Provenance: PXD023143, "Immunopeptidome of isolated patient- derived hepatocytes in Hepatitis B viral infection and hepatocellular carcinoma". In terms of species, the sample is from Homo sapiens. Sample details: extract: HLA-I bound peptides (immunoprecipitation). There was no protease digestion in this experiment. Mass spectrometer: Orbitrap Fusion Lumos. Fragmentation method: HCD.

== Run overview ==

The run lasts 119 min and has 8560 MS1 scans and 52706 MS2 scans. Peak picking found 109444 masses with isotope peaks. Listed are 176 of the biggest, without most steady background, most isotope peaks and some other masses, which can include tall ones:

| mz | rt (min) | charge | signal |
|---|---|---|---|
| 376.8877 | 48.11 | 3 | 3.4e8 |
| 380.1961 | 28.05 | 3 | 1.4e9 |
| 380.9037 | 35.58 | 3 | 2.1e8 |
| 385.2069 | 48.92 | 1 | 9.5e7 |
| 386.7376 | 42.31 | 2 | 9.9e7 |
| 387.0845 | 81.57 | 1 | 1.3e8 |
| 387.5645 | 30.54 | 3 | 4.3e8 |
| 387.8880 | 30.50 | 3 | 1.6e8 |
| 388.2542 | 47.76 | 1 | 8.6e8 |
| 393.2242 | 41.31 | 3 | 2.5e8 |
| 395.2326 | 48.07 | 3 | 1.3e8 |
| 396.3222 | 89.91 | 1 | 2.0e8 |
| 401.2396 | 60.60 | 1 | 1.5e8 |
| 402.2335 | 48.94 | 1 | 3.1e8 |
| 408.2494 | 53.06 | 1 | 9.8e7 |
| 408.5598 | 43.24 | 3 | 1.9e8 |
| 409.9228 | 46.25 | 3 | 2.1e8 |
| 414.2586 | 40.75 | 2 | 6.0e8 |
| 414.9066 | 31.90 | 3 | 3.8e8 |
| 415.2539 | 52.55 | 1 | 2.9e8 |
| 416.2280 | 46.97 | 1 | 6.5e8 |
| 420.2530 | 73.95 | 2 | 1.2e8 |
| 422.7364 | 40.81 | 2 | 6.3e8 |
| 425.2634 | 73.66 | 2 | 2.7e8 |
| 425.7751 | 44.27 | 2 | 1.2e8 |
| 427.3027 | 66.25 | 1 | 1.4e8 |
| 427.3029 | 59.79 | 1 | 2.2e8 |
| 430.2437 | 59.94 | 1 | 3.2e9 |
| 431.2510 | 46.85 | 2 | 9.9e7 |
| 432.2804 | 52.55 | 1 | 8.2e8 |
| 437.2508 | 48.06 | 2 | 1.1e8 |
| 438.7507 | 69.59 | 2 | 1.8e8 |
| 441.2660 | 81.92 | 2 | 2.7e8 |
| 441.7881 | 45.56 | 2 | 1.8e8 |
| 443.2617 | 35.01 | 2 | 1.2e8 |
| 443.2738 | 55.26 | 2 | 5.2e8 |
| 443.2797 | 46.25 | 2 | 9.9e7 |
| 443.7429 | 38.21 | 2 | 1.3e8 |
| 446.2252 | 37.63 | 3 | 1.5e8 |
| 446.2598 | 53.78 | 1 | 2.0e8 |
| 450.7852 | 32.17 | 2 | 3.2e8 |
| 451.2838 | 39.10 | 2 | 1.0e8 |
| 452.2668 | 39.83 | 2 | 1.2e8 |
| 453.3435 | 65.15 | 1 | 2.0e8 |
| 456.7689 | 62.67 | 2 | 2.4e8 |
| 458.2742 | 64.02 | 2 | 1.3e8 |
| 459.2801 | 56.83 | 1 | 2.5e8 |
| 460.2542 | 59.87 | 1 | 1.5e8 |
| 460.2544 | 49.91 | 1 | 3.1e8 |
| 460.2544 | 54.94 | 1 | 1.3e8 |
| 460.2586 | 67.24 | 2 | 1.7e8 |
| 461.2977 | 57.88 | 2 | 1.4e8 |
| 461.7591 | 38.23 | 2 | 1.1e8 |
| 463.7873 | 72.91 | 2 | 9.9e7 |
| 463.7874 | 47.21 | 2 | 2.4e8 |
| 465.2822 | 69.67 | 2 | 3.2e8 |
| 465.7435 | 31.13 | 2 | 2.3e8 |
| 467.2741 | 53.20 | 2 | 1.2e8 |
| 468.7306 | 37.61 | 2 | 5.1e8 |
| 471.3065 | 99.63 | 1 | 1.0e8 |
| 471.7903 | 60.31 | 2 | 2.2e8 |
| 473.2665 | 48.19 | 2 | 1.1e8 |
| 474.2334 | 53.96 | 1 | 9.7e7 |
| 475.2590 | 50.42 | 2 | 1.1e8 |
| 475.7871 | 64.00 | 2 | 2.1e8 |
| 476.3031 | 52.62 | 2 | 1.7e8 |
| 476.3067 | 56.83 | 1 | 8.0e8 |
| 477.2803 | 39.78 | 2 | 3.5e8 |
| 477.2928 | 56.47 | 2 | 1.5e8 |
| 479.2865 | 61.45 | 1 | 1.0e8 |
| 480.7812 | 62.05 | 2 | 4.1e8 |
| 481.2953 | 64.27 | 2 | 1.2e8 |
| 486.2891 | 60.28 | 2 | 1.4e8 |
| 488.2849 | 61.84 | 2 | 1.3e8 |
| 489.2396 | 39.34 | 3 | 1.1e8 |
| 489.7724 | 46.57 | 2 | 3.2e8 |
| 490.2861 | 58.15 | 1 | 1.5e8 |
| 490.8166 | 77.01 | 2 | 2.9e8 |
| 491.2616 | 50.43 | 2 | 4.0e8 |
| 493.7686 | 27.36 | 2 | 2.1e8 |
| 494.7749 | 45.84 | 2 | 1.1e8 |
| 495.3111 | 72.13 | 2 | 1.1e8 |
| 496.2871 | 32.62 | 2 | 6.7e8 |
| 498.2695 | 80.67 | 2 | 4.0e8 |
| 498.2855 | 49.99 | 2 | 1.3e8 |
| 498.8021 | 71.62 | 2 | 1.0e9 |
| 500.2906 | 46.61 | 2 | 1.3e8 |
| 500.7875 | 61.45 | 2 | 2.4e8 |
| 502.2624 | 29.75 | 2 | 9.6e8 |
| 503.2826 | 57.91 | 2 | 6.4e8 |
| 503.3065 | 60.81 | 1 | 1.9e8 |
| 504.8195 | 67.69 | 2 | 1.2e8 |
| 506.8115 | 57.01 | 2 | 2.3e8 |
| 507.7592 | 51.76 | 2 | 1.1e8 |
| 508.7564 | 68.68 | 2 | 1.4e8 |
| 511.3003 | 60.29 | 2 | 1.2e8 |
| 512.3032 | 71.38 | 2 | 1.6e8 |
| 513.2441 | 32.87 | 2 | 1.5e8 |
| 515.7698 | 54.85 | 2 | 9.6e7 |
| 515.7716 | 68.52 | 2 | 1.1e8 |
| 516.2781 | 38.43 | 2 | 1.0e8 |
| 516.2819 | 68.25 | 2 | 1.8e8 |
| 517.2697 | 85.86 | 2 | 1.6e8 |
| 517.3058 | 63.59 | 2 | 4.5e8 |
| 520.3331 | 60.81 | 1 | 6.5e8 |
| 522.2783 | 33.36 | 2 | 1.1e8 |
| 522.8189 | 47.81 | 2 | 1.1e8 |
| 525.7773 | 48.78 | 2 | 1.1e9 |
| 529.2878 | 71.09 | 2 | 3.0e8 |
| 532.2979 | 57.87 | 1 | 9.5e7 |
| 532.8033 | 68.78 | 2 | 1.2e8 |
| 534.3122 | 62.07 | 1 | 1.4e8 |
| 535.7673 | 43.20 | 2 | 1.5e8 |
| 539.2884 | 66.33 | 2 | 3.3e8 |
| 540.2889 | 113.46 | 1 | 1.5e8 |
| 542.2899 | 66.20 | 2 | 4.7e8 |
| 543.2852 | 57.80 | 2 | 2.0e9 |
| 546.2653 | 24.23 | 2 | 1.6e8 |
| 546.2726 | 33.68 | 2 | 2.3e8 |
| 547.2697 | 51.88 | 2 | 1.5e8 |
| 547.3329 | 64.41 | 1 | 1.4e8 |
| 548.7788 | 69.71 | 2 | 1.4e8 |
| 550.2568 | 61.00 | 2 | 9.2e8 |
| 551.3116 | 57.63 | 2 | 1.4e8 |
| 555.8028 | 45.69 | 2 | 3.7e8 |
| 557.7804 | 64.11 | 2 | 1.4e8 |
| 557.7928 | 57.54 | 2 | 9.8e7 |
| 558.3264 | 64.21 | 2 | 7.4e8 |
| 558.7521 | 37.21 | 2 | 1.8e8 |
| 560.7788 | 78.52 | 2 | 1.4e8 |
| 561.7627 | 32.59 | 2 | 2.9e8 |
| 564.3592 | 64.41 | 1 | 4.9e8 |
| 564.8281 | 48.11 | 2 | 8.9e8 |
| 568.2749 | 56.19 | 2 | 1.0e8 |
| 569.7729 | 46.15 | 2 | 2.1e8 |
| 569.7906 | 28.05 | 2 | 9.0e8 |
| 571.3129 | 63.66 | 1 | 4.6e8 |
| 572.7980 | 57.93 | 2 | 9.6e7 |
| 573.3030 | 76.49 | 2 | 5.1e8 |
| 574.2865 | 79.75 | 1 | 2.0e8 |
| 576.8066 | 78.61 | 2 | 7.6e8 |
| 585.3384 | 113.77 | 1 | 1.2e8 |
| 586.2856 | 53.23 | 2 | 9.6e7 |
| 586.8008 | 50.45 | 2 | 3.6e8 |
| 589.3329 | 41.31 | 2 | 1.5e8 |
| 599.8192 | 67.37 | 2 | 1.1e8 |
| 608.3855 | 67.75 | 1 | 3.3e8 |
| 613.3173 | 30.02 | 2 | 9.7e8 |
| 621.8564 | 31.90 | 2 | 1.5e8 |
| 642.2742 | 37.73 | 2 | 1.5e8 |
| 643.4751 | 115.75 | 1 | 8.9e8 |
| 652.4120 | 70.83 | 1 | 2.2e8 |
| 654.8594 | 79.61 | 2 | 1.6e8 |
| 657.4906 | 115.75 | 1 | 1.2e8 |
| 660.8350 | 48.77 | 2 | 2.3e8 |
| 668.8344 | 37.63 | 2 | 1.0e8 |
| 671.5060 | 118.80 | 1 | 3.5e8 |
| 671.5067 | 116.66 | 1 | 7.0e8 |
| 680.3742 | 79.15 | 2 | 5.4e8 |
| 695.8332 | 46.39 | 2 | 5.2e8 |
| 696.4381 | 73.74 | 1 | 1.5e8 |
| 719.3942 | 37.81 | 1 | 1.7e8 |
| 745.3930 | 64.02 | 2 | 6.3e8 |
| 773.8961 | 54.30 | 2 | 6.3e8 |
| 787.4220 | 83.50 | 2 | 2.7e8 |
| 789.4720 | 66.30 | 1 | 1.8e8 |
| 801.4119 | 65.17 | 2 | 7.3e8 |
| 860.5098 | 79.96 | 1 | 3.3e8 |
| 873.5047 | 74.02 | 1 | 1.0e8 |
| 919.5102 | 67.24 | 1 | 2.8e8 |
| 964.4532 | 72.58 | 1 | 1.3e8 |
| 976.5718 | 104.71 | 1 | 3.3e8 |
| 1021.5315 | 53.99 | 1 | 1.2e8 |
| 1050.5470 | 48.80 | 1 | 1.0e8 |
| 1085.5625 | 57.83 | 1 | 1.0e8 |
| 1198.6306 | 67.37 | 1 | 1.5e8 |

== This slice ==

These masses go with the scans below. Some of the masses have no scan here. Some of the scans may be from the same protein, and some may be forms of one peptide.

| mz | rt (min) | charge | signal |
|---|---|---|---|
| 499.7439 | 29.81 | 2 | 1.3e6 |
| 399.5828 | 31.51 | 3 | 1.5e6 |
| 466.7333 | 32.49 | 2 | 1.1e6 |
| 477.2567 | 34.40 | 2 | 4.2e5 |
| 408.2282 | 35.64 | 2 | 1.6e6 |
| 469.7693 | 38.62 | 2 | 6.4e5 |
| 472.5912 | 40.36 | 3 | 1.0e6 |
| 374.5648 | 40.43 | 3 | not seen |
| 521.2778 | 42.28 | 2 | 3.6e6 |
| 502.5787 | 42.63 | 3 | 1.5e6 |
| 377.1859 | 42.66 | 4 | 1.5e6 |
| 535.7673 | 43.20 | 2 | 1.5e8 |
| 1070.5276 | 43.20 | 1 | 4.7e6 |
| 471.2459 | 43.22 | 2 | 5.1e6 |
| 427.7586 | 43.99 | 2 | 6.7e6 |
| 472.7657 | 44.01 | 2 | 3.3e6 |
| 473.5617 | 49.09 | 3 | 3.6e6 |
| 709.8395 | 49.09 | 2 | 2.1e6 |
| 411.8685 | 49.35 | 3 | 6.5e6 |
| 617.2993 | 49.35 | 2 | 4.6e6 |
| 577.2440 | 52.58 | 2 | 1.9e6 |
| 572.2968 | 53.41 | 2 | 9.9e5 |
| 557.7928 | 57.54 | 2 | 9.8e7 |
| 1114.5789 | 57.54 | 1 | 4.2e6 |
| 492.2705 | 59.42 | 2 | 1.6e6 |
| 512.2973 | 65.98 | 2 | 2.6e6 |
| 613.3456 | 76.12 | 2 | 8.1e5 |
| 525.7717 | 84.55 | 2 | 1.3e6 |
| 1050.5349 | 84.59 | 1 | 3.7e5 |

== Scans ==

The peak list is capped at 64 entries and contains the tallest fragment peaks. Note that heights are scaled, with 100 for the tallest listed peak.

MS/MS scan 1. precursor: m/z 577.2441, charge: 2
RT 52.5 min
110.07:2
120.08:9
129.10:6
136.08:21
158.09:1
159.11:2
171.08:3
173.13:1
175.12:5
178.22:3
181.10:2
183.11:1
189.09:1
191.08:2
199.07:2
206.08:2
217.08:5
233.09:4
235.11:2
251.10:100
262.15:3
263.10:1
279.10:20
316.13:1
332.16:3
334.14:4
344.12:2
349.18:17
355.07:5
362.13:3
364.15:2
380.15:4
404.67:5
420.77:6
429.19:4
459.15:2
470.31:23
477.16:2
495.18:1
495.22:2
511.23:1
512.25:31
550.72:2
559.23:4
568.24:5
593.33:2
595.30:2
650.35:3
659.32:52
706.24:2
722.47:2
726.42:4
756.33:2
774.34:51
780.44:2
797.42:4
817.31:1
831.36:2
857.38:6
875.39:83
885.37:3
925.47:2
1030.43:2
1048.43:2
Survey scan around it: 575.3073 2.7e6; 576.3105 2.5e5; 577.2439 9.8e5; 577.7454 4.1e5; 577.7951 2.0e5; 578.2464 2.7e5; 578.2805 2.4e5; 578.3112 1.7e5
Interpretation: DYTDFYSSR, 99%
Protein: Fumarylacetoacetase (FAH, P16930)
Identified fragments: 120.08 [Imm-F] | 136.08 [Imm-Y] | 158.09 [y1-NH3] | 175.12 [y1] | 189.09 [internal TD-CO] | 199.07 [internal TD-H2O] | 217.08 [internal TD] | 235.11 [internal DF-CO] | 251.10 [a2] | 262.15 [y2] | 263.10 [internal DF] | 279.10 [b2] | 332.16 [y3-NH3] | 349.18 [y3] | 362.13 [b3-H2O] | 364.15 [internal TDF] | 380.15 [b3] | 429.19 [y7-H2O(2+)] | 477.16 [b4-H2O] | 495.18 [b4] | 495.22 [y4-NH3] | 512.25 [y4] | 568.24 [precursor-H2O(2+)] | 659.32 [y5] | 756.33 [y6-H2O] | 774.34 [y6] | 857.38 [y7-H2O] | 875.39 [y7]

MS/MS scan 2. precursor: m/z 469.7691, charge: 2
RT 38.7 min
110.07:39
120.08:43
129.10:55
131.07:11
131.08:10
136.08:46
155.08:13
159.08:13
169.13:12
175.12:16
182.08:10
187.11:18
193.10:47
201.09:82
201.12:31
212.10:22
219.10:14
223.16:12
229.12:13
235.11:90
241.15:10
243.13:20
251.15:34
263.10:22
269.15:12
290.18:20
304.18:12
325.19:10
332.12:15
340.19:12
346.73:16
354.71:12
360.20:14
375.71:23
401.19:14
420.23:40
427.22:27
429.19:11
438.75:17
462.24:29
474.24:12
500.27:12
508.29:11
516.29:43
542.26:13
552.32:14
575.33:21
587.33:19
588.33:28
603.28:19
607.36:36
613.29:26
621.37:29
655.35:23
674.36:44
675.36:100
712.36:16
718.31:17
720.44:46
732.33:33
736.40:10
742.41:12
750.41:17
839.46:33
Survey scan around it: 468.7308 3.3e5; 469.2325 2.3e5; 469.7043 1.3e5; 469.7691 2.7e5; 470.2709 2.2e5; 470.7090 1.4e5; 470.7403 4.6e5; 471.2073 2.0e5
Interpretation: VPKNPALEA, 99%
Protein: Torsin-1A-interacting protein 2 (TOR1AIP2, Q8NFQ8)
Identified fragments: 169.13 [a2] | 201.09 [y2-H2O] | 219.10 [y2] | 304.18 [b6(2+)] | 420.23 [y8(2+)] | 500.27 [y5] | 607.36 [b6] | 720.44 [b7] | 742.41 [y7] | 839.46 [y8]

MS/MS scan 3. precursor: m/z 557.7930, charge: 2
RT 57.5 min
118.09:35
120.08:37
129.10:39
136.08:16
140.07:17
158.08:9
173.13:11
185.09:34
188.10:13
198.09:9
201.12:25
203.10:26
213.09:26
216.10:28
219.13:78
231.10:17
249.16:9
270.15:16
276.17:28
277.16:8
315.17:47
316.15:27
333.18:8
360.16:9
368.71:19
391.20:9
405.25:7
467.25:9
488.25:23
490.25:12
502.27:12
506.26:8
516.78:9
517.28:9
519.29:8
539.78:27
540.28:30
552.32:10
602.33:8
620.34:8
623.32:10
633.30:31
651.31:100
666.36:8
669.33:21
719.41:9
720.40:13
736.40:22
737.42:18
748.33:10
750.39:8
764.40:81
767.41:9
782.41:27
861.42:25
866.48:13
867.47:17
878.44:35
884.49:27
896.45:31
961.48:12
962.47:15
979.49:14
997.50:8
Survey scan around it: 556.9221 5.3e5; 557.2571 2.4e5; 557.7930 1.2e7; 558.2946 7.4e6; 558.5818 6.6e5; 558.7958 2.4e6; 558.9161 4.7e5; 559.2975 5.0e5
Interpretation: ETFKYINTV, 99%
Protein: Endothelin receptor type B (EDNRB, P24530)
Identified fragments: 118.09 [y1] | 120.08 [Imm-F] | 136.08 [Imm-Y] | 188.10 [internal NT-CO] | 198.09 [internal NT-H2O] | 201.12 [y2-H2O] | 203.10 [a2] | 213.09 [b2-H2O] | 216.10 [internal NT] | 219.13 [y2] | 231.10 [b2] | 249.16 [internal YI-CO] | 276.17 [internal FK] | 277.16 [internal YI] | 315.17 [y3-H2O] | 316.15 [y3-NH3] | 333.18 [y3] | 360.16 [b3-H2O] | 391.20 [internal YIN] | 405.25 [internal KYI] | 488.25 [b4-H2O] | 490.25 [b8-H2O(2+)] | 506.26 [b4] | 519.29 [internal KYIN] | 540.28 [internal TFKY] | 552.32 [internal FKYI] | 651.31 [b5-H2O] | 669.33 [b5] | 719.41 [y6-H2O] | 720.40 [y6-NH3] | 737.42 [y6] | 764.40 [b6-H2O] | 782.41 [b6] | 866.48 [y7-H2O] | 867.47 [y7-NH3] | 878.44 [b7-H2O] | 884.49 [y7] | 896.45 [b7] | 979.49 [b8-H2O] | 997.50 [b8]

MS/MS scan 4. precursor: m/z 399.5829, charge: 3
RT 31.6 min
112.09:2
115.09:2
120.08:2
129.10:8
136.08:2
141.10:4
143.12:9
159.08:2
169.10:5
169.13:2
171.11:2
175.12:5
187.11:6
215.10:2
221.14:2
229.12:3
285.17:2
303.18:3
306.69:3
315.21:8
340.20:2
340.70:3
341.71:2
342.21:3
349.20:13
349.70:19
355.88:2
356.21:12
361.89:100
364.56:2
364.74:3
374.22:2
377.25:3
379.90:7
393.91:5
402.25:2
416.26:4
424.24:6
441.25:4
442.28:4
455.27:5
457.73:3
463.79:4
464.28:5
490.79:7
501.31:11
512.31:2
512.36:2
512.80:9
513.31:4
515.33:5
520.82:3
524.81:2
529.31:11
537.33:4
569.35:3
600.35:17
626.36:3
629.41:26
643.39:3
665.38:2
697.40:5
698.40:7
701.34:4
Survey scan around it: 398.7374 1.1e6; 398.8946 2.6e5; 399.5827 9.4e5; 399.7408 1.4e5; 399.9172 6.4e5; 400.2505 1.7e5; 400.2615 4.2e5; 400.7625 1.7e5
Interpretation: RQRLQVQRI, 90%
Protein: Protein NYNRIN (NYNRIN, Q9P2P1)
Identified fragments: 112.09 [Imm-R-NH3] | 221.14 [b3(2+)] | 285.17 [b2] | 341.71 [b5(2+)] | 393.91 [precursor-NH3(3+)] | 416.26 [y3] | 424.24 [b3-NH3] | 455.27 [b7(2+)] | 512.31 [y8-NH3(2+)] | 515.33 [y4] | 520.82 [y8(2+)] | 524.81 [b8-NH3(2+)] | 537.33 [b4-NH3] | 626.36 [y5-NH3] | 643.39 [y5] | 665.38 [b5-NH3]

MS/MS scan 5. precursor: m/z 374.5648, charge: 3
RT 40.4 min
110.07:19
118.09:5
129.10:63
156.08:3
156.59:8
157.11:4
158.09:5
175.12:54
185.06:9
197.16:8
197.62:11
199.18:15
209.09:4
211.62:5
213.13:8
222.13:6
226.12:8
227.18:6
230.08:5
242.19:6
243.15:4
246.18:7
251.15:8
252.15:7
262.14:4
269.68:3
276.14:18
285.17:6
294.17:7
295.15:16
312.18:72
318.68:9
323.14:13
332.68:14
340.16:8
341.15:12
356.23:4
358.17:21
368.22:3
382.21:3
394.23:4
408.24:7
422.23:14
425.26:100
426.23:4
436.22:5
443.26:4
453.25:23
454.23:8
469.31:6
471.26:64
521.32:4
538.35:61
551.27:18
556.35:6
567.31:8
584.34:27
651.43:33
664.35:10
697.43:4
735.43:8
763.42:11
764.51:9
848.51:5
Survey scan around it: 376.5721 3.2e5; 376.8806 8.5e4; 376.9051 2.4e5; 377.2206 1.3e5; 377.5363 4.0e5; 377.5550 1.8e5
Interpretation: DNKIIIIHR, 99%
Protein: WD repeat-containing protein 75 (WDR75, Q8IWA0)
Identified fragments: 110.07 [Imm-H] | 156.59 [y2(2+)] | 157.11 [y1-H2O] | 158.09 [y1-NH3] | 175.12 [y1] | 199.18 [internal II-CO] | 213.13 [y3(2+)] | 227.18 [internal II] | 230.08 [b2] | 242.19 [internal KI] | 243.15 [internal NK] | 251.15 [internal IH] | 269.68 [y4(2+)] | 294.17 [y2-H2O] | 295.15 [y2-NH3] | 312.18 [y2] | 340.16 [b3-H2O] | 341.15 [b3-NH3] | 356.23 [internal NKI] | 358.17 [b3] | 408.24 [y3-NH3] | 425.26 [y3] | 443.26 [a4] | 453.25 [b4-H2O] | 454.23 [b4-NH3] | 469.31 [internal NKII] | 471.26 [b4] | 521.32 [y4-NH3] | 538.35 [y4] | 556.35 [a5] | 567.31 [b5-NH3] | 584.34 [b5] | 651.43 [y5] | 697.43 [b6] | 764.51 [y6]

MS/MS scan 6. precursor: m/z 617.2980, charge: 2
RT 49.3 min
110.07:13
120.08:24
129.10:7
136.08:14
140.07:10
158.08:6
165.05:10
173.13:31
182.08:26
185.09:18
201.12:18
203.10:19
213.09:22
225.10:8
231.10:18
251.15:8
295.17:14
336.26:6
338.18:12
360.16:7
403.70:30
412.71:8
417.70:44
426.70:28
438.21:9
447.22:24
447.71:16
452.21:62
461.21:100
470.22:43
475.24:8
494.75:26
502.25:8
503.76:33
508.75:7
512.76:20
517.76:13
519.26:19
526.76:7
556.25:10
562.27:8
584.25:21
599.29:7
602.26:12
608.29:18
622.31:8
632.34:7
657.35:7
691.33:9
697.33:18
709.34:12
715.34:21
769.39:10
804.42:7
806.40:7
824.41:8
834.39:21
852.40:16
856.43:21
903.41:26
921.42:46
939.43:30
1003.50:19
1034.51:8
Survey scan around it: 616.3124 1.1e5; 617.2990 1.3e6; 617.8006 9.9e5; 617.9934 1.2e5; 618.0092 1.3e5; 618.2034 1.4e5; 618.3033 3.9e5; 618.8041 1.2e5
Interpretation: ETFSHIHSIY, 99%
Protein: Glucose-6-phosphatase catalytic subunit 1 (G6PC1, P35575)
Identified fragments: 110.07 [Imm-H] | 120.08 [Imm-F] | 136.08 [Imm-Y] | 173.13 [internal SI-CO] | 182.08 [y1] | 201.12 [internal SI] | 203.10 [a2] | 213.09 [b2-H2O] | 225.10 [internal SH] | 231.10 [b2] | 251.15 [internal HI] | 295.17 [y2] | 338.18 [internal SHI] | 360.16 [b3-H2O] | 417.70 [b7-H2O(2+)] | 426.70 [b7(2+)] | 461.21 [b8-H2O(2+)] | 470.22 [b8(2+)] | 475.24 [internal SHIH] | 502.25 [y8(2+)] | 517.76 [b9-H2O(2+)] | 519.26 [y4] | 526.76 [b9(2+)] | 584.25 [b5-H2O] | 602.26 [b5] | 608.29 [precursor-H2O(2+)] | 632.34 [y5] | 697.33 [b6-H2O] | 715.34 [b6] | 769.39 [y6] | 824.41 [a7] | 834.39 [b7-H2O] | 852.40 [b7] | 856.43 [y7] | 921.42 [b8-H2O] | 939.43 [b8] | 1003.50 [y8] | 1034.51 [b9-H2O]

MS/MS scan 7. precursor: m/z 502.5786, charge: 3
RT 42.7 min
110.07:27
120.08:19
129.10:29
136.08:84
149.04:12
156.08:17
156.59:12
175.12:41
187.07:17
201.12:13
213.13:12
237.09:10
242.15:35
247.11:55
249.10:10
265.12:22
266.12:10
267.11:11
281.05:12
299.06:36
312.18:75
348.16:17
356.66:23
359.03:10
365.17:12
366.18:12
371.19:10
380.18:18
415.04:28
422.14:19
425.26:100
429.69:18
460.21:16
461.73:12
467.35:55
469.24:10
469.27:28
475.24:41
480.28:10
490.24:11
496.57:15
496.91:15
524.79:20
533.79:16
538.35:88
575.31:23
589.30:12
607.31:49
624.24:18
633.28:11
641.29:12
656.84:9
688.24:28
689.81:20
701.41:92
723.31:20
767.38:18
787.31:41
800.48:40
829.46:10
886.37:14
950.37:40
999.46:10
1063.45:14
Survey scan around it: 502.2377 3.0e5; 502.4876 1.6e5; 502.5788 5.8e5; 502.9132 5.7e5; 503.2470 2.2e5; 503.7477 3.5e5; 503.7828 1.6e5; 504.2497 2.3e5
Interpretation: EYM[Oxidation]EHVYLIHR, 99%
Protein: Oxysterol-binding protein-related protein 2 (OSBPL2, Q9H1P3)
Identified fragments: 110.07 [Imm-H] | 136.08 [Imm-Y] | 156.59 [y2(2+)] | 175.12 [y1] | 213.13 [y3(2+)] | 249.10 [internal EH-H2O] | 265.12 [a2] | 267.11 [internal EH] | 312.18 [y2] | 366.18 [internal EHV] | 422.14 [b3-H2O] | 425.26 [y3] | 469.27 [y7(2+)] | 496.57 [precursor-H2O(3+)] | 496.91 [precursor-H2O(3+) isotope] | 524.79 [y8-H2O(2+)] | 533.79 [y8(2+)] | 538.35 [y4] | 575.31 [y9-CH4SO(2+)] | 607.31 [y9(2+)] | 688.24 [b5-H2O] | 701.41 [y5] | 787.31 [b6-H2O] | 800.48 [y6] | 950.37 [b7-H2O] | 1063.45 [b8-H2O]

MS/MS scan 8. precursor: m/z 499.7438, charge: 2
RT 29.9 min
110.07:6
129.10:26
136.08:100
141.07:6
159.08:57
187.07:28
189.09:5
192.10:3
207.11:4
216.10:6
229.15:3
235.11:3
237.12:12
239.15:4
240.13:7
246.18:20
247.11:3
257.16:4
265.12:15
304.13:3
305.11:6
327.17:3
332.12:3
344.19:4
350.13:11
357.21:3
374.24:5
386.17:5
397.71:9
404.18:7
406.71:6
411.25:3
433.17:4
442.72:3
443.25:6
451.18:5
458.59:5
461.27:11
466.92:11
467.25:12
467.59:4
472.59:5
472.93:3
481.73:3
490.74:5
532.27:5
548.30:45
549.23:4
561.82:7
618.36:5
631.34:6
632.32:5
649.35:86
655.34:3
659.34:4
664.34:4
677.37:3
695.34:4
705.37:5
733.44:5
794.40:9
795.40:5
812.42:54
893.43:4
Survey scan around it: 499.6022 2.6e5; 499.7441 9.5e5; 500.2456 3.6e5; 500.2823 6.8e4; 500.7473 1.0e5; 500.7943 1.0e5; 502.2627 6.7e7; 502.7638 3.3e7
Interpretation: DAYTSSQKV, 99%
Protein: Torsin-1A-interacting protein 2 (TOR1AIP2, Q8NFQ8)
Identified fragments: 136.08 [Imm-Y] | 159.08 [a2] | 187.07 [b2] | 189.09 [internal TS] | 207.11 [internal AY-CO] | 216.10 [internal SQ] | 229.15 [y2-NH3] | 235.11 [internal AY] | 237.12 [internal YT-CO] | 246.18 [y2] | 247.11 [internal YT-H2O] | 257.16 [internal QK] | 265.12 [internal YT] | 332.12 [b3-H2O] | 344.19 [internal SQK] | 350.13 [b3] | 357.21 [y3-NH3] | 374.24 [y3] | 397.71 [y7-H2O(2+)] | 404.18 [internal TSSQ] | 406.71 [y7(2+)] | 433.17 [b4-H2O] | 451.18 [b4] | 461.27 [y4] | 490.74 [precursor-H2O(2+)] | 548.30 [y5] | 631.34 [y6-H2O] | 632.32 [y6-NH3] | 649.35 [y6] | 794.40 [y7-H2O] | 812.42 [y7]

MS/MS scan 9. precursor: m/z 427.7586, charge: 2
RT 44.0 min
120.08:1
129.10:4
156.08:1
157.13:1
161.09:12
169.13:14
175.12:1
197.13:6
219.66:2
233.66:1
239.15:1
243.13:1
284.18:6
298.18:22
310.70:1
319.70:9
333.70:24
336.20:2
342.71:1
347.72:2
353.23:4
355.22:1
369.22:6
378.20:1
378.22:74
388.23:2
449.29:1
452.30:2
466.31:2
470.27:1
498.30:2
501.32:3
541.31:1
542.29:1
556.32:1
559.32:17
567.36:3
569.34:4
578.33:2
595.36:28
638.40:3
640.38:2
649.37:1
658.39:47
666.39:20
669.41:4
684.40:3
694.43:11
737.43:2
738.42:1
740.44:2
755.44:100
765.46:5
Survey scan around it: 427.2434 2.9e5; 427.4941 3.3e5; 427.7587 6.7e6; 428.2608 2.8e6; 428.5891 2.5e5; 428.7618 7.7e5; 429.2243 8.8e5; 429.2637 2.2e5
Interpretation: VPVRLEAA, 99%
Protein: Protein NYNRIN (NYNRIN, Q9P2P1)
Identified fragments: 161.09 [y2] | 169.13 [a2] | 197.13 [b2] | 243.13 [internal LE] | 347.72 [b6(2+)] | 353.23 [internal PVR] | 369.22 [y7-H2O(2+)] | 378.22 [y7(2+)] | 452.30 [b4] | 466.31 [internal PVRL] | 470.27 [internal RLEA] | 498.30 [internal VRLE] | 541.31 [y5-H2O] | 542.29 [y5-NH3] | 559.32 [y5] | 595.36 [internal PVRLE] | 640.38 [y6-H2O] | 658.39 [y6] | 666.39 [internal PVRLEA] | 694.43 [b6] | 737.43 [y7-H2O] | 755.44 [y7] | 765.46 [b7]

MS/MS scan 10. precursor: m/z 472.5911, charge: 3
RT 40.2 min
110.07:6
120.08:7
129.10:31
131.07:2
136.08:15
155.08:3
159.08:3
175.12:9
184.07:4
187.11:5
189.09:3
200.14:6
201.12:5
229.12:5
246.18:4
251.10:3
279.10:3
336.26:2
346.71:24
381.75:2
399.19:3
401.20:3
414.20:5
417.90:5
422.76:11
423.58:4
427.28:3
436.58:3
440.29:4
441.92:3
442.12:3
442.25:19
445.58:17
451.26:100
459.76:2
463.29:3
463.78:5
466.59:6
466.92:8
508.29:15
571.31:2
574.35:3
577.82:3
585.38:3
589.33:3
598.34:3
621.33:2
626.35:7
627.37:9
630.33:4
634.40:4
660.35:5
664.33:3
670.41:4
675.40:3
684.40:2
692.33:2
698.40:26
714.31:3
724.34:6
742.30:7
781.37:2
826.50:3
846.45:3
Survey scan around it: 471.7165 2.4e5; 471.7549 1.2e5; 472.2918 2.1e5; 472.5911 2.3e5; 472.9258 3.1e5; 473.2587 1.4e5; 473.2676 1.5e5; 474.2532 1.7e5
Interpretation: M[Oxidation]PRPPETFLRR, 90%
Protein: Acyl-CoA-binding domain-containing protein 4 (ACBD4, Q8NC06)
Identified fragments: 120.08 [Imm-F] | 175.12 [y1] | 346.71 [y5(2+)] | 401.20 [b3] | 423.58 [y10(3+)] | 427.28 [y3-NH3] | 451.26 [precursor-CH4SO(3+)] | 459.76 [y7(2+)] | 466.59 [precursor-H2O(3+)] | 466.92 [precursor-NH3(3+)] | 508.29 [y8(2+)] | 574.35 [y4-NH3] | 577.82 [y9-NH3(2+)] | 621.33 [b10(2+)] | 626.35 [y10-NH3(2+)] | 660.35 [b6-CH4SO] | 675.40 [y5-NH3] | 724.34 [b6]

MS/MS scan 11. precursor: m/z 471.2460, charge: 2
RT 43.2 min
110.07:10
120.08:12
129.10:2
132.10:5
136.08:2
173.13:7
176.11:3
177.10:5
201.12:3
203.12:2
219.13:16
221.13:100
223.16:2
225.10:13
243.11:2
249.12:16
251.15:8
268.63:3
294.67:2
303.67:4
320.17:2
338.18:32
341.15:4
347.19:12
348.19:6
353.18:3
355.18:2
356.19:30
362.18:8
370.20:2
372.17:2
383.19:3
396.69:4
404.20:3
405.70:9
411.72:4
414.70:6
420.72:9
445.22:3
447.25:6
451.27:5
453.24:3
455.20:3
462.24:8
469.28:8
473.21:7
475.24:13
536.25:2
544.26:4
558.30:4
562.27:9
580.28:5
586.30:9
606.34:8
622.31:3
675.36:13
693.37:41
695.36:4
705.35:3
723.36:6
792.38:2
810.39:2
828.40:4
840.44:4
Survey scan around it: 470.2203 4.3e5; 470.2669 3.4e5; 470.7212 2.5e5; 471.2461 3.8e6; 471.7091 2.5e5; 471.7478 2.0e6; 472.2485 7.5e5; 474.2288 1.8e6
Interpretation: TFSHIHSI, 85%; alternatively TFSHLHSL, 15%
Protein: Glucose-6-phosphatase catalytic subunit 1 (G6PC1, P35575) (or a close relative)
Identified fragments for the first candidate: 110.07 [Imm-H] | 120.08 [Imm-F] | 132.10 [y1] | 201.12 [y2-H2O] | 219.13 [y2] | 221.13 [a2] | 223.16 [internal HI-CO] | 225.10 [internal SH] | 249.12 [b2] | 251.15 [internal HI] | 294.67 [y5-H2O(2+)] | 303.67 [y5(2+)] | 338.18 [y3-H2O] | 347.19 [y6(2+)] | 353.18 [b6-H2O(2+)] | 356.19 [y3] | 362.18 [b6(2+)] | 372.17 [internal FSH] | 396.69 [b7-H2O(2+)] | 405.70 [b7(2+)] | 411.72 [y7-H2O(2+)] | 420.72 [y7(2+)] | 445.22 [a4] | 451.27 [y4-H2O] | 455.20 [b4-H2O] | 462.24 [precursor-H2O(2+)] | 469.28 [y4] | 473.21 [b4] | 475.24 [internal SHIH] | 558.30 [a5] | 586.30 [b5] | 606.34 [y5] | 675.36 [y6-H2O] | 693.37 [y6] | 695.36 [a6] | 705.35 [b6-H2O] | 723.36 [b6] | 792.38 [b7-H2O] | 810.39 [b7] | 840.44 [y7]

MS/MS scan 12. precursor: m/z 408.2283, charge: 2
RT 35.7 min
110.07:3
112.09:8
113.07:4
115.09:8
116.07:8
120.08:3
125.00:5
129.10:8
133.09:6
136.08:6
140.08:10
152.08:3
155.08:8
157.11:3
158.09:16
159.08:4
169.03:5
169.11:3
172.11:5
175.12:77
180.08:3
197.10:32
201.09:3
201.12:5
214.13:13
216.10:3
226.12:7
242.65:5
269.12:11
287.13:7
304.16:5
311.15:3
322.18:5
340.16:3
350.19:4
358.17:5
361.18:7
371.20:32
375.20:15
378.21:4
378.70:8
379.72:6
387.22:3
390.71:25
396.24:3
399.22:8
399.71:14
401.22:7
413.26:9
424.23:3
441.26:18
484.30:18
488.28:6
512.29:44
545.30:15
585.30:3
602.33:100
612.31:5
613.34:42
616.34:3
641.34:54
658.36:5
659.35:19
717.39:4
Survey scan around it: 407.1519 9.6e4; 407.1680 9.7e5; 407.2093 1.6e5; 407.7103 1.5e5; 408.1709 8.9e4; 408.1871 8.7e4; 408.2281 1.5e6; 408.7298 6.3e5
Interpretation: GRGGLAER, 99%
Protein: Transcription factor PU.1 (SPI1, P17947)
Identified fragments: 112.09 [Imm-R-NH3] | 157.11 [y1-H2O] | 158.09 [y1-NH3] | 175.12 [y1] | 197.10 [b2-NH3] | 201.09 [internal AE] | 214.13 [b2] | 287.13 [y2-NH3] | 304.16 [y2] | 311.15 [b4-NH3] | 358.17 [y3-NH3] | 371.20 [y7-NH3(2+)] | 375.20 [y3] | 379.72 [y7(2+)] | 399.22 [precursor-H2O(2+)] | 399.71 [precursor-NH3(2+)] | 413.26 [a5] | 424.23 [b5-NH3] | 441.26 [b5] | 484.30 [a6] | 488.28 [y4] | 512.29 [b6] | 545.30 [y5] | 585.30 [y6-NH3] | 602.33 [y6] | 613.34 [a7] | 641.34 [b7]

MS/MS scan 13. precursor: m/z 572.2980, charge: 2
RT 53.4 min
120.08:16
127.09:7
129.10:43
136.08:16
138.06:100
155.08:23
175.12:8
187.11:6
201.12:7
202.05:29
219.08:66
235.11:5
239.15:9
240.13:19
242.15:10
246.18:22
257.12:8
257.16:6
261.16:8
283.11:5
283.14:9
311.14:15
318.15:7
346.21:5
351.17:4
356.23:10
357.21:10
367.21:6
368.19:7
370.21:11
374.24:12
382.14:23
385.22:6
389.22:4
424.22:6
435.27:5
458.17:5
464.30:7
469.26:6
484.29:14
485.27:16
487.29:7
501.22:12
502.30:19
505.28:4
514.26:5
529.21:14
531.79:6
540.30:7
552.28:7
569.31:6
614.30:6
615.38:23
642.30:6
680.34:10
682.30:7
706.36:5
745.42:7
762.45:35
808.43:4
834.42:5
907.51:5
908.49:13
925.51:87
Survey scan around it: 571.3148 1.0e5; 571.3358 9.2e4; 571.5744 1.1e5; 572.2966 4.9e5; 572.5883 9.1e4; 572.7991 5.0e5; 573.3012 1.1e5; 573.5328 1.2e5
Interpretation: AM[Oxidation]YFIQQKV, 99%
Protein: Epidermal growth factor receptor substrate 15-like 1 (EPS15L1, Q9UBC2)
Identified fragments: 120.08 [Imm-F] | 136.08 [Imm-Y] | 155.08 [b2-CH4SO] | 219.08 [b2] | 242.15 [internal IQ] | 246.18 [y2] | 257.12 [internal QQ] | 257.16 [internal QK] | 261.16 [internal FI] | 283.14 [internal YF-CO] | 311.14 [internal YF] | 318.15 [b3-CH4SO] | 356.23 [y3-H2O] | 357.21 [y3-NH3] | 370.21 [internal IQQ] | 374.24 [y3] | 382.14 [b3] | 385.22 [internal QQK] | 389.22 [internal FIQ] | 424.22 [internal YFI] | 458.17 [internal M[Oxidation]YF] | 484.29 [y4-H2O] | 485.27 [y4-NH3] | 501.22 [a4] | 502.30 [y4] | 529.21 [b4] | 540.30 [precursor-CH4SO(2+)] | 552.28 [internal YFIQ] | 614.30 [a5] | 615.38 [y5] | 642.30 [b5] | 706.36 [b6-CH4SO] | 745.42 [y6-NH3] | 762.45 [y6] | 834.42 [b7-CH4SO] | 908.49 [y7-NH3] | 925.51 [y7]

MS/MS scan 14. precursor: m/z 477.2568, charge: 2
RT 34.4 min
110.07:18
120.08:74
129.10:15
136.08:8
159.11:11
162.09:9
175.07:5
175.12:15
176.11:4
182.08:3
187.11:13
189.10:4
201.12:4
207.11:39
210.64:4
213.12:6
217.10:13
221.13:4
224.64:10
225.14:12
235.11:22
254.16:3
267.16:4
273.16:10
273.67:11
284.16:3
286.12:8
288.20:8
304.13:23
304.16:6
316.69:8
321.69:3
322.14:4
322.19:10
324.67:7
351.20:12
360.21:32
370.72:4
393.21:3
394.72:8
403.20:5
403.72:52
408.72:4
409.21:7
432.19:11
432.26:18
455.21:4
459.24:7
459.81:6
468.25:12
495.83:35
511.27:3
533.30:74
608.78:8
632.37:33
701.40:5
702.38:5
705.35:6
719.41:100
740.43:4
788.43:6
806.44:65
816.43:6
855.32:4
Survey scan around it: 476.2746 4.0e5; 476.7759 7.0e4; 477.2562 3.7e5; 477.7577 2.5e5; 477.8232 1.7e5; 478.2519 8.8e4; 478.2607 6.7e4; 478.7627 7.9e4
Interpretation: FSSVTKER, 99%
Protein: Usherin (USH2A, O75445)
Identified fragments: 120.08 [Imm-F] | 159.11 [internal SV-CO] | 175.07 [internal SS] | 175.12 [y1] | 187.11 [internal SV] | 201.12 [internal VT] | 207.11 [a2] | 217.10 [b2-H2O] | 235.11 [b2] | 267.16 [y4(2+)] | 304.13 [b3-H2O] | 304.16 [y2] | 316.69 [y5(2+)] | 322.14 [b3] | 351.20 [y6-H2O(2+)] | 360.21 [y6(2+)] | 394.72 [y7-H2O(2+)] | 403.20 [b4-H2O] | 403.72 [y7(2+)] | 432.26 [y3] | 468.25 [precursor-H2O(2+)] | 533.30 [y4] | 632.37 [y5] | 701.40 [y6-H2O] | 702.38 [y6-NH3] | 719.41 [y6] | 788.43 [y7-H2O] | 806.44 [y7]

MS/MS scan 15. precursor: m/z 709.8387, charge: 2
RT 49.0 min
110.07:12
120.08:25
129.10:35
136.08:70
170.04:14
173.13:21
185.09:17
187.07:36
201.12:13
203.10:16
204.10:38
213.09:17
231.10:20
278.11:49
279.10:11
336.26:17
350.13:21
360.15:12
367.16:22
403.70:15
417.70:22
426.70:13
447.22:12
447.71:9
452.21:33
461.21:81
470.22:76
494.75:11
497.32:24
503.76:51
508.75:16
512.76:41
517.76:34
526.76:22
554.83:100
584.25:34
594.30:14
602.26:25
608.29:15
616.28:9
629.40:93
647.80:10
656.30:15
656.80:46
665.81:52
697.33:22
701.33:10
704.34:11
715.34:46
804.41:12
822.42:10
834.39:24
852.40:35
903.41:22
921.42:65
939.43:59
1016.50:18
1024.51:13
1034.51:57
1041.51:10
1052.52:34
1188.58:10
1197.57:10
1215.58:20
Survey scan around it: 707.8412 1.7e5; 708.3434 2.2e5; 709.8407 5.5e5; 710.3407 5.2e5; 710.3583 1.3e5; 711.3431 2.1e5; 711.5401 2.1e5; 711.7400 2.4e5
Compared with scan 6, this peptide measures about 185.08 Da heavier. The peaks in common include that scan's b2, b5, b6, b7, b7(2+), b8, b8(2+) and b9(2+). Shifted by that mass: that scan's y1 to 367.16 (y3 here), y4 to 704.34 (y6 here), y7 to 1041.51 (y9 here), y8 to 1188.58 (y10 here).
Interpretation: ETFSHIHSIYNA, 99%
Protein: Glucose-6-phosphatase catalytic subunit 1 (G6PC1, P35575)
Identified fragments: 110.07 [Imm-H] | 120.08 [Imm-F] | 136.08 [Imm-Y] | 173.13 [internal SI-CO] | 187.07 [y2-NH3] | 201.12 [internal SI] | 203.10 [a2] | 204.10 [y2] | 213.09 [b2-H2O] | 231.10 [b2] | 278.11 [internal YN] | 350.13 [y3-NH3] | 360.15 [b3-H2O] | 367.16 [y3] | 417.70 [b7-H2O(2+)] | 426.70 [b7(2+)] | 461.21 [b8-H2O(2+)] | 470.22 [b8(2+)] | 517.76 [b9-H2O(2+)] | 526.76 [b9(2+)] | 584.25 [b5-H2O] | 602.26 [b5] | 608.29 [b10(2+)] | 656.30 [b11-H2O(2+)] | 656.80 [b11-NH3(2+)] | 697.33 [b6-H2O] | 701.33 [precursor-NH3(2+)] | 704.34 [y6] | 715.34 [b6] | 834.39 [b7-H2O] | 852.40 [b7] | 921.42 [b8-H2O] | 939.43 [b8] | 1034.51 [b9-H2O] | 1041.51 [y9] | 1052.52 [b9] | 1188.58 [y10] | 1197.57 [b10-H2O] | 1215.58 [b10]

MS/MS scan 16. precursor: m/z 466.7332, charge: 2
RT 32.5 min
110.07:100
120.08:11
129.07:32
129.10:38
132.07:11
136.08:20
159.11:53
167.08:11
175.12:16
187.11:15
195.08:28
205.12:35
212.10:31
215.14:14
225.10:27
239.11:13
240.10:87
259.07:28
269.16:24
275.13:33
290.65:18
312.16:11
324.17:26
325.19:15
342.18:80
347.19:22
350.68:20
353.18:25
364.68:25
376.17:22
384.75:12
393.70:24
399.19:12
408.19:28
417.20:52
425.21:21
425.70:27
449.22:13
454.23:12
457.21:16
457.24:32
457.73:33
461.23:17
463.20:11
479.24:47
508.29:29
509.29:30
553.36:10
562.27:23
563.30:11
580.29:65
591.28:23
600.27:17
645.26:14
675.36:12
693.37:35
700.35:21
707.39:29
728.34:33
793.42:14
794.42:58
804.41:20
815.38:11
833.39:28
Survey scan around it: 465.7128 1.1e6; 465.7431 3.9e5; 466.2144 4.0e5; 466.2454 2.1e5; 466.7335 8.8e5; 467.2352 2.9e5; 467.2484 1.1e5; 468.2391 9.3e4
Interpretation: [Gln->pyro-Glu]-QQLTHHSV, 99%
Protein: Fumarylacetoacetase (FAH, P16930)
Identified fragments: 110.07 [Imm-H] | 187.11 [y2-H2O] | 205.12 [y2] | 212.10 [a2] | 215.14 [internal LT] | 225.10 [internal HS] | 239.11 [internal TH] | 240.10 [b2] | 275.13 [internal HH] | 290.65 [y5(2+)] | 324.17 [y3-H2O] | 325.19 [a3] | 342.18 [y3] | 347.19 [y6(2+)] | 353.18 [b3] | 364.68 [b6(2+)] | 376.17 [internal THH] | 399.19 [b7-H2O(2+)] | 408.19 [b7(2+)] | 454.23 [b4] | 457.73 [precursor-H2O(2+)] | 461.23 [y4-H2O] | 463.20 [internal THHS] | 479.24 [y4] | 562.27 [y5-H2O] | 563.30 [a5] | 580.29 [y5] | 591.28 [b5] | 675.36 [y6-H2O] | 693.37 [y6] | 700.35 [a6] | 728.34 [b6] | 804.41 [y7-NH3] | 815.38 [b7]

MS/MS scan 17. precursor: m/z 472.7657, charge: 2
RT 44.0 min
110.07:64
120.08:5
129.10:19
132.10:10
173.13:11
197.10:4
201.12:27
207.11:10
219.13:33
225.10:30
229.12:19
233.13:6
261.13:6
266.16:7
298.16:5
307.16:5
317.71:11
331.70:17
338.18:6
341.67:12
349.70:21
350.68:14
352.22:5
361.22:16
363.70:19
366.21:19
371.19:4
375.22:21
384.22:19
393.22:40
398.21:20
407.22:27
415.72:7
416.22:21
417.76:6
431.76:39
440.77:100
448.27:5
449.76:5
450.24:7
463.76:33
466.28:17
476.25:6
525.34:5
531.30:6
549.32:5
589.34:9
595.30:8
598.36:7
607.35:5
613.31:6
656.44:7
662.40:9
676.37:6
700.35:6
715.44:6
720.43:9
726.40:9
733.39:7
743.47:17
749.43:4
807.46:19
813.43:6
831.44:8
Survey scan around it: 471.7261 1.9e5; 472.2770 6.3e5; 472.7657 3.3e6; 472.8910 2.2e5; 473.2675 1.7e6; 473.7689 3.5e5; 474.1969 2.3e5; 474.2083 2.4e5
Interpretation: HSLKM[Oxidation]LSI, 99%
Protein: Protein NYNRIN (NYNRIN, Q9P2P1)
Identified fragments: 110.07 [Imm-H] | 132.10 [y1] | 197.10 [a2] | 201.12 [y2-H2O] | 219.13 [y2] | 225.10 [b2] | 298.16 [b5-H2O(2+)] | 307.16 [b5(2+)] | 338.18 [b3] | 363.70 [b6(2+)] | 398.21 [b7-H2O(2+)] | 407.22 [b7(2+)] | 440.77 [precursor-CH4SO(2+)] | 448.27 [b4-H2O] | 463.76 [precursor-H2O(2+)] | 466.28 [b4] | 476.25 [internal SLKM[Oxidation]] | 549.32 [b5-CH4SO] | 589.34 [y5-H2O] | 595.30 [b5-H2O] | 607.35 [y5] | 613.31 [b5] | 656.44 [y6-CH4SO] | 662.40 [b6-CH4SO] | 720.43 [y6] | 726.40 [b6] | 743.47 [y7-CH4SO] | 749.43 [b7-CH4SO] | 807.46 [y7] | 813.43 [b7]

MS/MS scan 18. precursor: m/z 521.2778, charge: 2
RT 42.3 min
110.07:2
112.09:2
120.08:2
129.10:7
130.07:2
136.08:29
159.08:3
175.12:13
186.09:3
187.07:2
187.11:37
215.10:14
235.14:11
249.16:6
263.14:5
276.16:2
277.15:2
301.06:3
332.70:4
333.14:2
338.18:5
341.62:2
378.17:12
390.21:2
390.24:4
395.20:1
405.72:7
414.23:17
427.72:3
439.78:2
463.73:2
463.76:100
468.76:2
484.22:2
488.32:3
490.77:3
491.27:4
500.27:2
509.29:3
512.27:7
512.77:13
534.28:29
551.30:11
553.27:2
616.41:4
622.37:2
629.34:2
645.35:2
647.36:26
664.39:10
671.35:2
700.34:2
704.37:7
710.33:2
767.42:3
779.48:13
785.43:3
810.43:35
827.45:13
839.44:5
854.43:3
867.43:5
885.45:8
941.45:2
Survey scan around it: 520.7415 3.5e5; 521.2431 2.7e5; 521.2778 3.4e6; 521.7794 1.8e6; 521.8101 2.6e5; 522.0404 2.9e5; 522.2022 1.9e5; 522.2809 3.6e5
Interpretation: DVYLGRYR, 99%
Protein: Solute carrier family 15 member 3 (SLC15A3, Q8IY34)
Identified fragments: 112.09 [Imm-R-NH3] | 136.08 [Imm-Y] | 175.12 [y1] | 187.11 [a2] | 215.10 [b2] | 235.14 [internal VY-CO] | 249.16 [internal YL-CO] | 263.14 [internal VY] | 276.16 [y4(2+)] | 277.15 [internal YL] | 332.70 [y5(2+)] | 338.18 [y2] | 378.17 [b3] | 405.72 [y6-NH3(2+)] | 414.23 [y6(2+)] | 463.76 [y7(2+)] | 512.27 [precursor-H2O(2+)] | 512.77 [precursor-NH3(2+)] | 534.28 [y4-NH3] | 551.30 [y4] | 647.36 [y5-NH3] | 664.39 [y5] | 704.37 [b6] | 810.43 [y6-NH3] | 827.45 [y6] | 839.44 [a7] | 867.43 [b7]

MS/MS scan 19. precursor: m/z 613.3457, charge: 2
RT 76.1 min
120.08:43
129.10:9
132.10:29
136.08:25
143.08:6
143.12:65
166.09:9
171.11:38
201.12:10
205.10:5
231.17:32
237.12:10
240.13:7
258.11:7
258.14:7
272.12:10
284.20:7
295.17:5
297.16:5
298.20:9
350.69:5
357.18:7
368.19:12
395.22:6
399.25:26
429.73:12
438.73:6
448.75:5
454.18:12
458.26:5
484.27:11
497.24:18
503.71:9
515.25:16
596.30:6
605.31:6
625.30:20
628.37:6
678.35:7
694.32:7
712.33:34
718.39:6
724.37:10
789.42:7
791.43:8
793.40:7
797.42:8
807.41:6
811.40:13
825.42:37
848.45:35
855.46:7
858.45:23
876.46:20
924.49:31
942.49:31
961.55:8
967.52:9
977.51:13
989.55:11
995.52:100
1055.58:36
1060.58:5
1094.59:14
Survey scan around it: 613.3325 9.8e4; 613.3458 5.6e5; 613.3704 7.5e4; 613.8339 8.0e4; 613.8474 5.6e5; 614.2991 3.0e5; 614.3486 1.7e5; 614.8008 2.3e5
Interpretation: AVLSKEYGFVL, 99%
Protein: Glutathione S-transferase 3, mitochondrial (MGST3, O14880)
Identified fragments: 120.08 [Imm-F] | 132.10 [y1] | 136.08 [Imm-Y] | 143.12 [a2] | 171.11 [b2] | 201.12 [internal LS] | 205.10 [internal GF] | 231.17 [y2] | 240.13 [internal KE-H2O] | 258.14 [internal KE] | 284.20 [b3] | 458.26 [internal LSKE] | 628.37 [b6] | 791.43 [b7] | 848.45 [b8] | 855.46 [y7] | 924.49 [y8-H2O] | 942.49 [y8] | 977.51 [b9-H2O] | 995.52 [b9] | 1055.58 [y9] | 1094.59 [b10]

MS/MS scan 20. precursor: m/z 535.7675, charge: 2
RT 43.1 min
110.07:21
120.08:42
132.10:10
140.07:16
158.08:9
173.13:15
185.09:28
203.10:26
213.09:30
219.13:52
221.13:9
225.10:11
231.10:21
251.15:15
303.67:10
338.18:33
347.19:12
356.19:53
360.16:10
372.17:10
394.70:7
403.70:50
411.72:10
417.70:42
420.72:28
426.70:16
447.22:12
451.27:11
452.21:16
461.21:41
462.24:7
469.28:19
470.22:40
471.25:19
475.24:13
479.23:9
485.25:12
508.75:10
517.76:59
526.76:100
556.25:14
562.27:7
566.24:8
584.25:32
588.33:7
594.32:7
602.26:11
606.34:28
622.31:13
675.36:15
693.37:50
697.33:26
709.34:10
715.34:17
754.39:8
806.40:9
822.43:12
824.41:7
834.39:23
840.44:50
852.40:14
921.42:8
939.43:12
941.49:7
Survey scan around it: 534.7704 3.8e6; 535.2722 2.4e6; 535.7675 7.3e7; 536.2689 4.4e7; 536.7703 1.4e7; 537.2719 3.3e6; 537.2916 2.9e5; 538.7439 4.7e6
Relative to scan 11, the neutral mass is about 129.04 Da heavier. Shared peaks include that scan's y3, y4, y5, y5(2+), y6, y6(2+), y7 and y7(2+). Shifted by that mass, divided by the ion's charge: that scan's b4 to 602.26 (b5 here), b5 to 715.34 (b6 here), b6 to 852.40 (b7 here), b6(2+) to 426.70 (b7(2+) here), b7 to 939.43 (b8 here).
Interpretation: ETFSHIHSI, 99%
Protein: Glucose-6-phosphatase catalytic subunit 1 (G6PC1, P35575)
Identified fragments: 110.07 [Imm-H] | 120.08 [Imm-F] | 132.10 [y1] | 203.10 [a2] | 213.09 [b2-H2O] | 219.13 [y2] | 225.10 [internal SH] | 231.10 [b2] | 251.15 [internal HI] | 303.67 [y5(2+)] | 338.18 [y3-H2O] | 347.19 [y6(2+)] | 356.19 [y3] | 360.16 [b3-H2O] | 372.17 [internal FSH] | 411.72 [y7-H2O(2+)] | 417.70 [b7-H2O(2+)] | 420.72 [y7(2+)] | 426.70 [b7(2+)] | 451.27 [y4-H2O] | 461.21 [b8-H2O(2+)] | 462.24 [y8-H2O(2+)] | 469.28 [y4] | 470.22 [b8(2+)] | 471.25 [y8(2+)] | 475.24 [internal SHIH] | 485.25 [internal FSHI] | 526.76 [precursor-H2O(2+)] | 584.25 [b5-H2O] | 588.33 [y5-H2O] | 602.26 [b5] | 606.34 [y5] | 675.36 [y6-H2O] | 693.37 [y6] | 697.33 [b6-H2O] | 715.34 [b6] | 822.43 [y7-H2O] | 824.41 [a7] | 834.39 [b7-H2O] | 840.44 [y7] | 852.40 [b7] | 921.42 [b8-H2O] | 939.43 [b8] | 941.49 [y8]

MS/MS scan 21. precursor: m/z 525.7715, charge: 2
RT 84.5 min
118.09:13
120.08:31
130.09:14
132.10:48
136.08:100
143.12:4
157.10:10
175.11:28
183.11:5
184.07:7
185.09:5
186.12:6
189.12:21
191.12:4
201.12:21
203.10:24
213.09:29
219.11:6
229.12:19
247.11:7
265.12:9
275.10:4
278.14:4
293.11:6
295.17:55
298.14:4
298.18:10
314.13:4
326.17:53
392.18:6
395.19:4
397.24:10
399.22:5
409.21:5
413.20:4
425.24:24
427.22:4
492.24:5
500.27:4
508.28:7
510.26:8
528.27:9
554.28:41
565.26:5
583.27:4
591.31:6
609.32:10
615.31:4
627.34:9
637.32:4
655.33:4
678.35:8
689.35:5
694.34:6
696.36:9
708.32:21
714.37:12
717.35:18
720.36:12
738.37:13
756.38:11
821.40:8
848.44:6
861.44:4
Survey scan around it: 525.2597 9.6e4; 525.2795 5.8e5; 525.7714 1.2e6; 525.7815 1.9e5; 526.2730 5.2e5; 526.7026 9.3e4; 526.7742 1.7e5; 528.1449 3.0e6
Interpretation: TTPDIVEYL, 99%
Protein: Ester hydrolase C11orf54 (C11orf54, Q9H0W9)
Identified fragments: 132.10 [y1] | 136.08 [Imm-Y] | 175.11 [a2] | 185.09 [b2-H2O] | 203.10 [b2] | 295.17 [y2] | 314.13 [internal TPD] | 326.17 [internal PDI] | 392.18 [internal VEY] | 425.24 [internal PDIV] | 427.22 [internal TPDI] | 500.27 [a5] | 510.26 [b5-H2O] | 528.27 [b5] | 554.28 [internal PDIVE] | 609.32 [b6-H2O] | 627.34 [b6] | 717.35 [internal PDIVEY] | 738.37 [b7-H2O] | 756.38 [b7] | 848.44 [y7]

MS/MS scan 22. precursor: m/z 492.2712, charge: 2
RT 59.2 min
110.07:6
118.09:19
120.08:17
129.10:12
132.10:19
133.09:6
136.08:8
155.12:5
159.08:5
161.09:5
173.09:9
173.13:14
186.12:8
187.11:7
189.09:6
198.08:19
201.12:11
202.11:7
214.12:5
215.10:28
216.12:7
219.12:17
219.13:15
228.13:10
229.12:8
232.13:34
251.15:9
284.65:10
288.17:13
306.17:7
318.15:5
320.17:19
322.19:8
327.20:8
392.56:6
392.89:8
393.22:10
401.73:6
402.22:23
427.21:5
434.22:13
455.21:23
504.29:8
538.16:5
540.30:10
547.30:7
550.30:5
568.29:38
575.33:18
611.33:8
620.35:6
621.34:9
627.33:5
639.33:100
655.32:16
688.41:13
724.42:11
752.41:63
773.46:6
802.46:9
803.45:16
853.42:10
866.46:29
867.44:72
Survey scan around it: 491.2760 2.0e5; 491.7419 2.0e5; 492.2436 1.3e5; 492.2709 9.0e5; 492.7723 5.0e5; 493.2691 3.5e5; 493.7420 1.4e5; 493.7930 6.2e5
Interpretation: M[Oxidation]VAHLAINV, 99%
Protein: Glutathione S-transferase 3, mitochondrial (MGST3, O14880)
Identified fragments: 110.07 [Imm-H] | 118.09 [y1] | 214.12 [y2-H2O] | 215.10 [y2-NH3] | 219.12 [a2] | 228.13 [internal IN] | 232.13 [y2] | 251.15 [internal HL] | 284.65 [b5(2+)] | 318.15 [b3] | 320.17 [b6(2+)] | 322.19 [internal AHL] | 327.20 [y3-H2O] | 393.22 [internal AHLA] | 427.21 [a4] | 455.21 [b4] | 504.29 [b5-CH4SO] | 540.30 [a5] | 568.29 [b5] | 575.33 [b6-CH4SO] | 611.33 [a6] | 639.33 [b6] | 688.41 [b7-CH4SO] | 724.42 [a7] | 752.41 [b7] | 802.46 [b8-CH4SO] | 866.46 [b8]

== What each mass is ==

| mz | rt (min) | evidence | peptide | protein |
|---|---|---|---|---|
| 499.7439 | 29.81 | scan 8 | DAYTSSQKV | TOR1AIP2 |
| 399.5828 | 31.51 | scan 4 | RQRLQVQRI | NYNRIN |
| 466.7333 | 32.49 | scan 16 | [Gln->pyro-Glu]-QQLTHHSV | FAH |
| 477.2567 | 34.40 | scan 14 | FSSVTKER | USH2A |
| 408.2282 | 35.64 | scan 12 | GRGGLAER | SPI1 |
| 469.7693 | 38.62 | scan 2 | VPKNPALEA | TOR1AIP2 |
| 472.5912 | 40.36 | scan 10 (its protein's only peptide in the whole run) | M[Oxidation]PRPPETFLRR | ACBD4 (rests on one peptide) |
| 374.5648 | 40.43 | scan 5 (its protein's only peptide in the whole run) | DNKIIIIHR | WDR75 (rests on one peptide) |
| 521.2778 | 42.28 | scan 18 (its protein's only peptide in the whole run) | DVYLGRYR | SLC15A3 (rests on one peptide) |
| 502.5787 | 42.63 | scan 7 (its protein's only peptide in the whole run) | EYM[Oxidation]EHVYLIHR | OSBPL2 (rests on one peptide) |
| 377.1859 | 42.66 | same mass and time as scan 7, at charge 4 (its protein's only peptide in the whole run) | EYM[Oxidation]EHVYLIHR | OSBPL2 (rests on one peptide) |
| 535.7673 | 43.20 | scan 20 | ETFSHIHSI | G6PC1 |
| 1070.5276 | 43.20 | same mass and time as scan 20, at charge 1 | ETFSHIHSI | G6PC1 |
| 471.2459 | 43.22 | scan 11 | TFSHIHSI | G6PC1 (or a close relative) |
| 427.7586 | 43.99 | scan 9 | VPVRLEAA | NYNRIN |
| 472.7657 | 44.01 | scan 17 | HSLKM[Oxidation]LSI | NYNRIN |
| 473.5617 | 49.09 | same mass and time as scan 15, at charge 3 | ETFSHIHSIYNA | G6PC1 |
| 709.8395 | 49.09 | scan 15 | ETFSHIHSIYNA | G6PC1 |
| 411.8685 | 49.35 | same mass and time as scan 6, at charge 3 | ETFSHIHSIY | G6PC1 |
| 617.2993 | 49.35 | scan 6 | ETFSHIHSIY | G6PC1 |
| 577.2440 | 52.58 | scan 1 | DYTDFYSSR | FAH |
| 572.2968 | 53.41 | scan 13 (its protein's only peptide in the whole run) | AM[Oxidation]YFIQQKV | EPS15L1 (rests on one peptide) |
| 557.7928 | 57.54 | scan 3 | ETFKYINTV | EDNRB |
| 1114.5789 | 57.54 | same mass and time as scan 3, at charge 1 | ETFKYINTV | EDNRB |
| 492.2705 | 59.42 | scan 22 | M[Oxidation]VAHLAINV | MGST3 |
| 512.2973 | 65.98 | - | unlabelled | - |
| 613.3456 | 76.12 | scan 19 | AVLSKEYGFVL | MGST3 |
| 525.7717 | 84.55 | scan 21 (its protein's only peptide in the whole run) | TTPDIVEYL | C11orf54 (rests on one peptide) |
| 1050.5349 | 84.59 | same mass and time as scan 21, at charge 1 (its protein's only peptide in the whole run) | TTPDIVEYL | C11orf54 (rests on one peptide) |

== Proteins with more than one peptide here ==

- Scans 1 and 16: 2 peptides of Fumarylacetoacetase (FAH, P16930). These scans cover residues 123-131 and 328-335 of its 419 residues.
- Scans 2 and 8: 2 peptides of Torsin-1A-interacting protein 2 (TOR1AIP2, Q8NFQ8). These scans cover residues 246-254 and 317-325 of its 470 residues.
- Scans 4, 9 and 17: 3 peptides of Protein NYNRIN (NYNRIN, Q9P2P1). These scans cover residues 26-34, 857-864 and 1673-1680 of its 1898 residues.
- Scans 6, 11, 15 and 20: 4 peptides of Glucose-6-phosphatase catalytic subunit 1 (G6PC1, P35575). These scans cover residues 193-204 of its 357 residues. 1 of the peptides could also come from a close relative.
- Scans 19 and 22: 2 peptides of Glutathione S-transferase 3, mitochondrial (MGST3, O14880). These scans cover residues 2-12 and 21-29 of its 152 residues.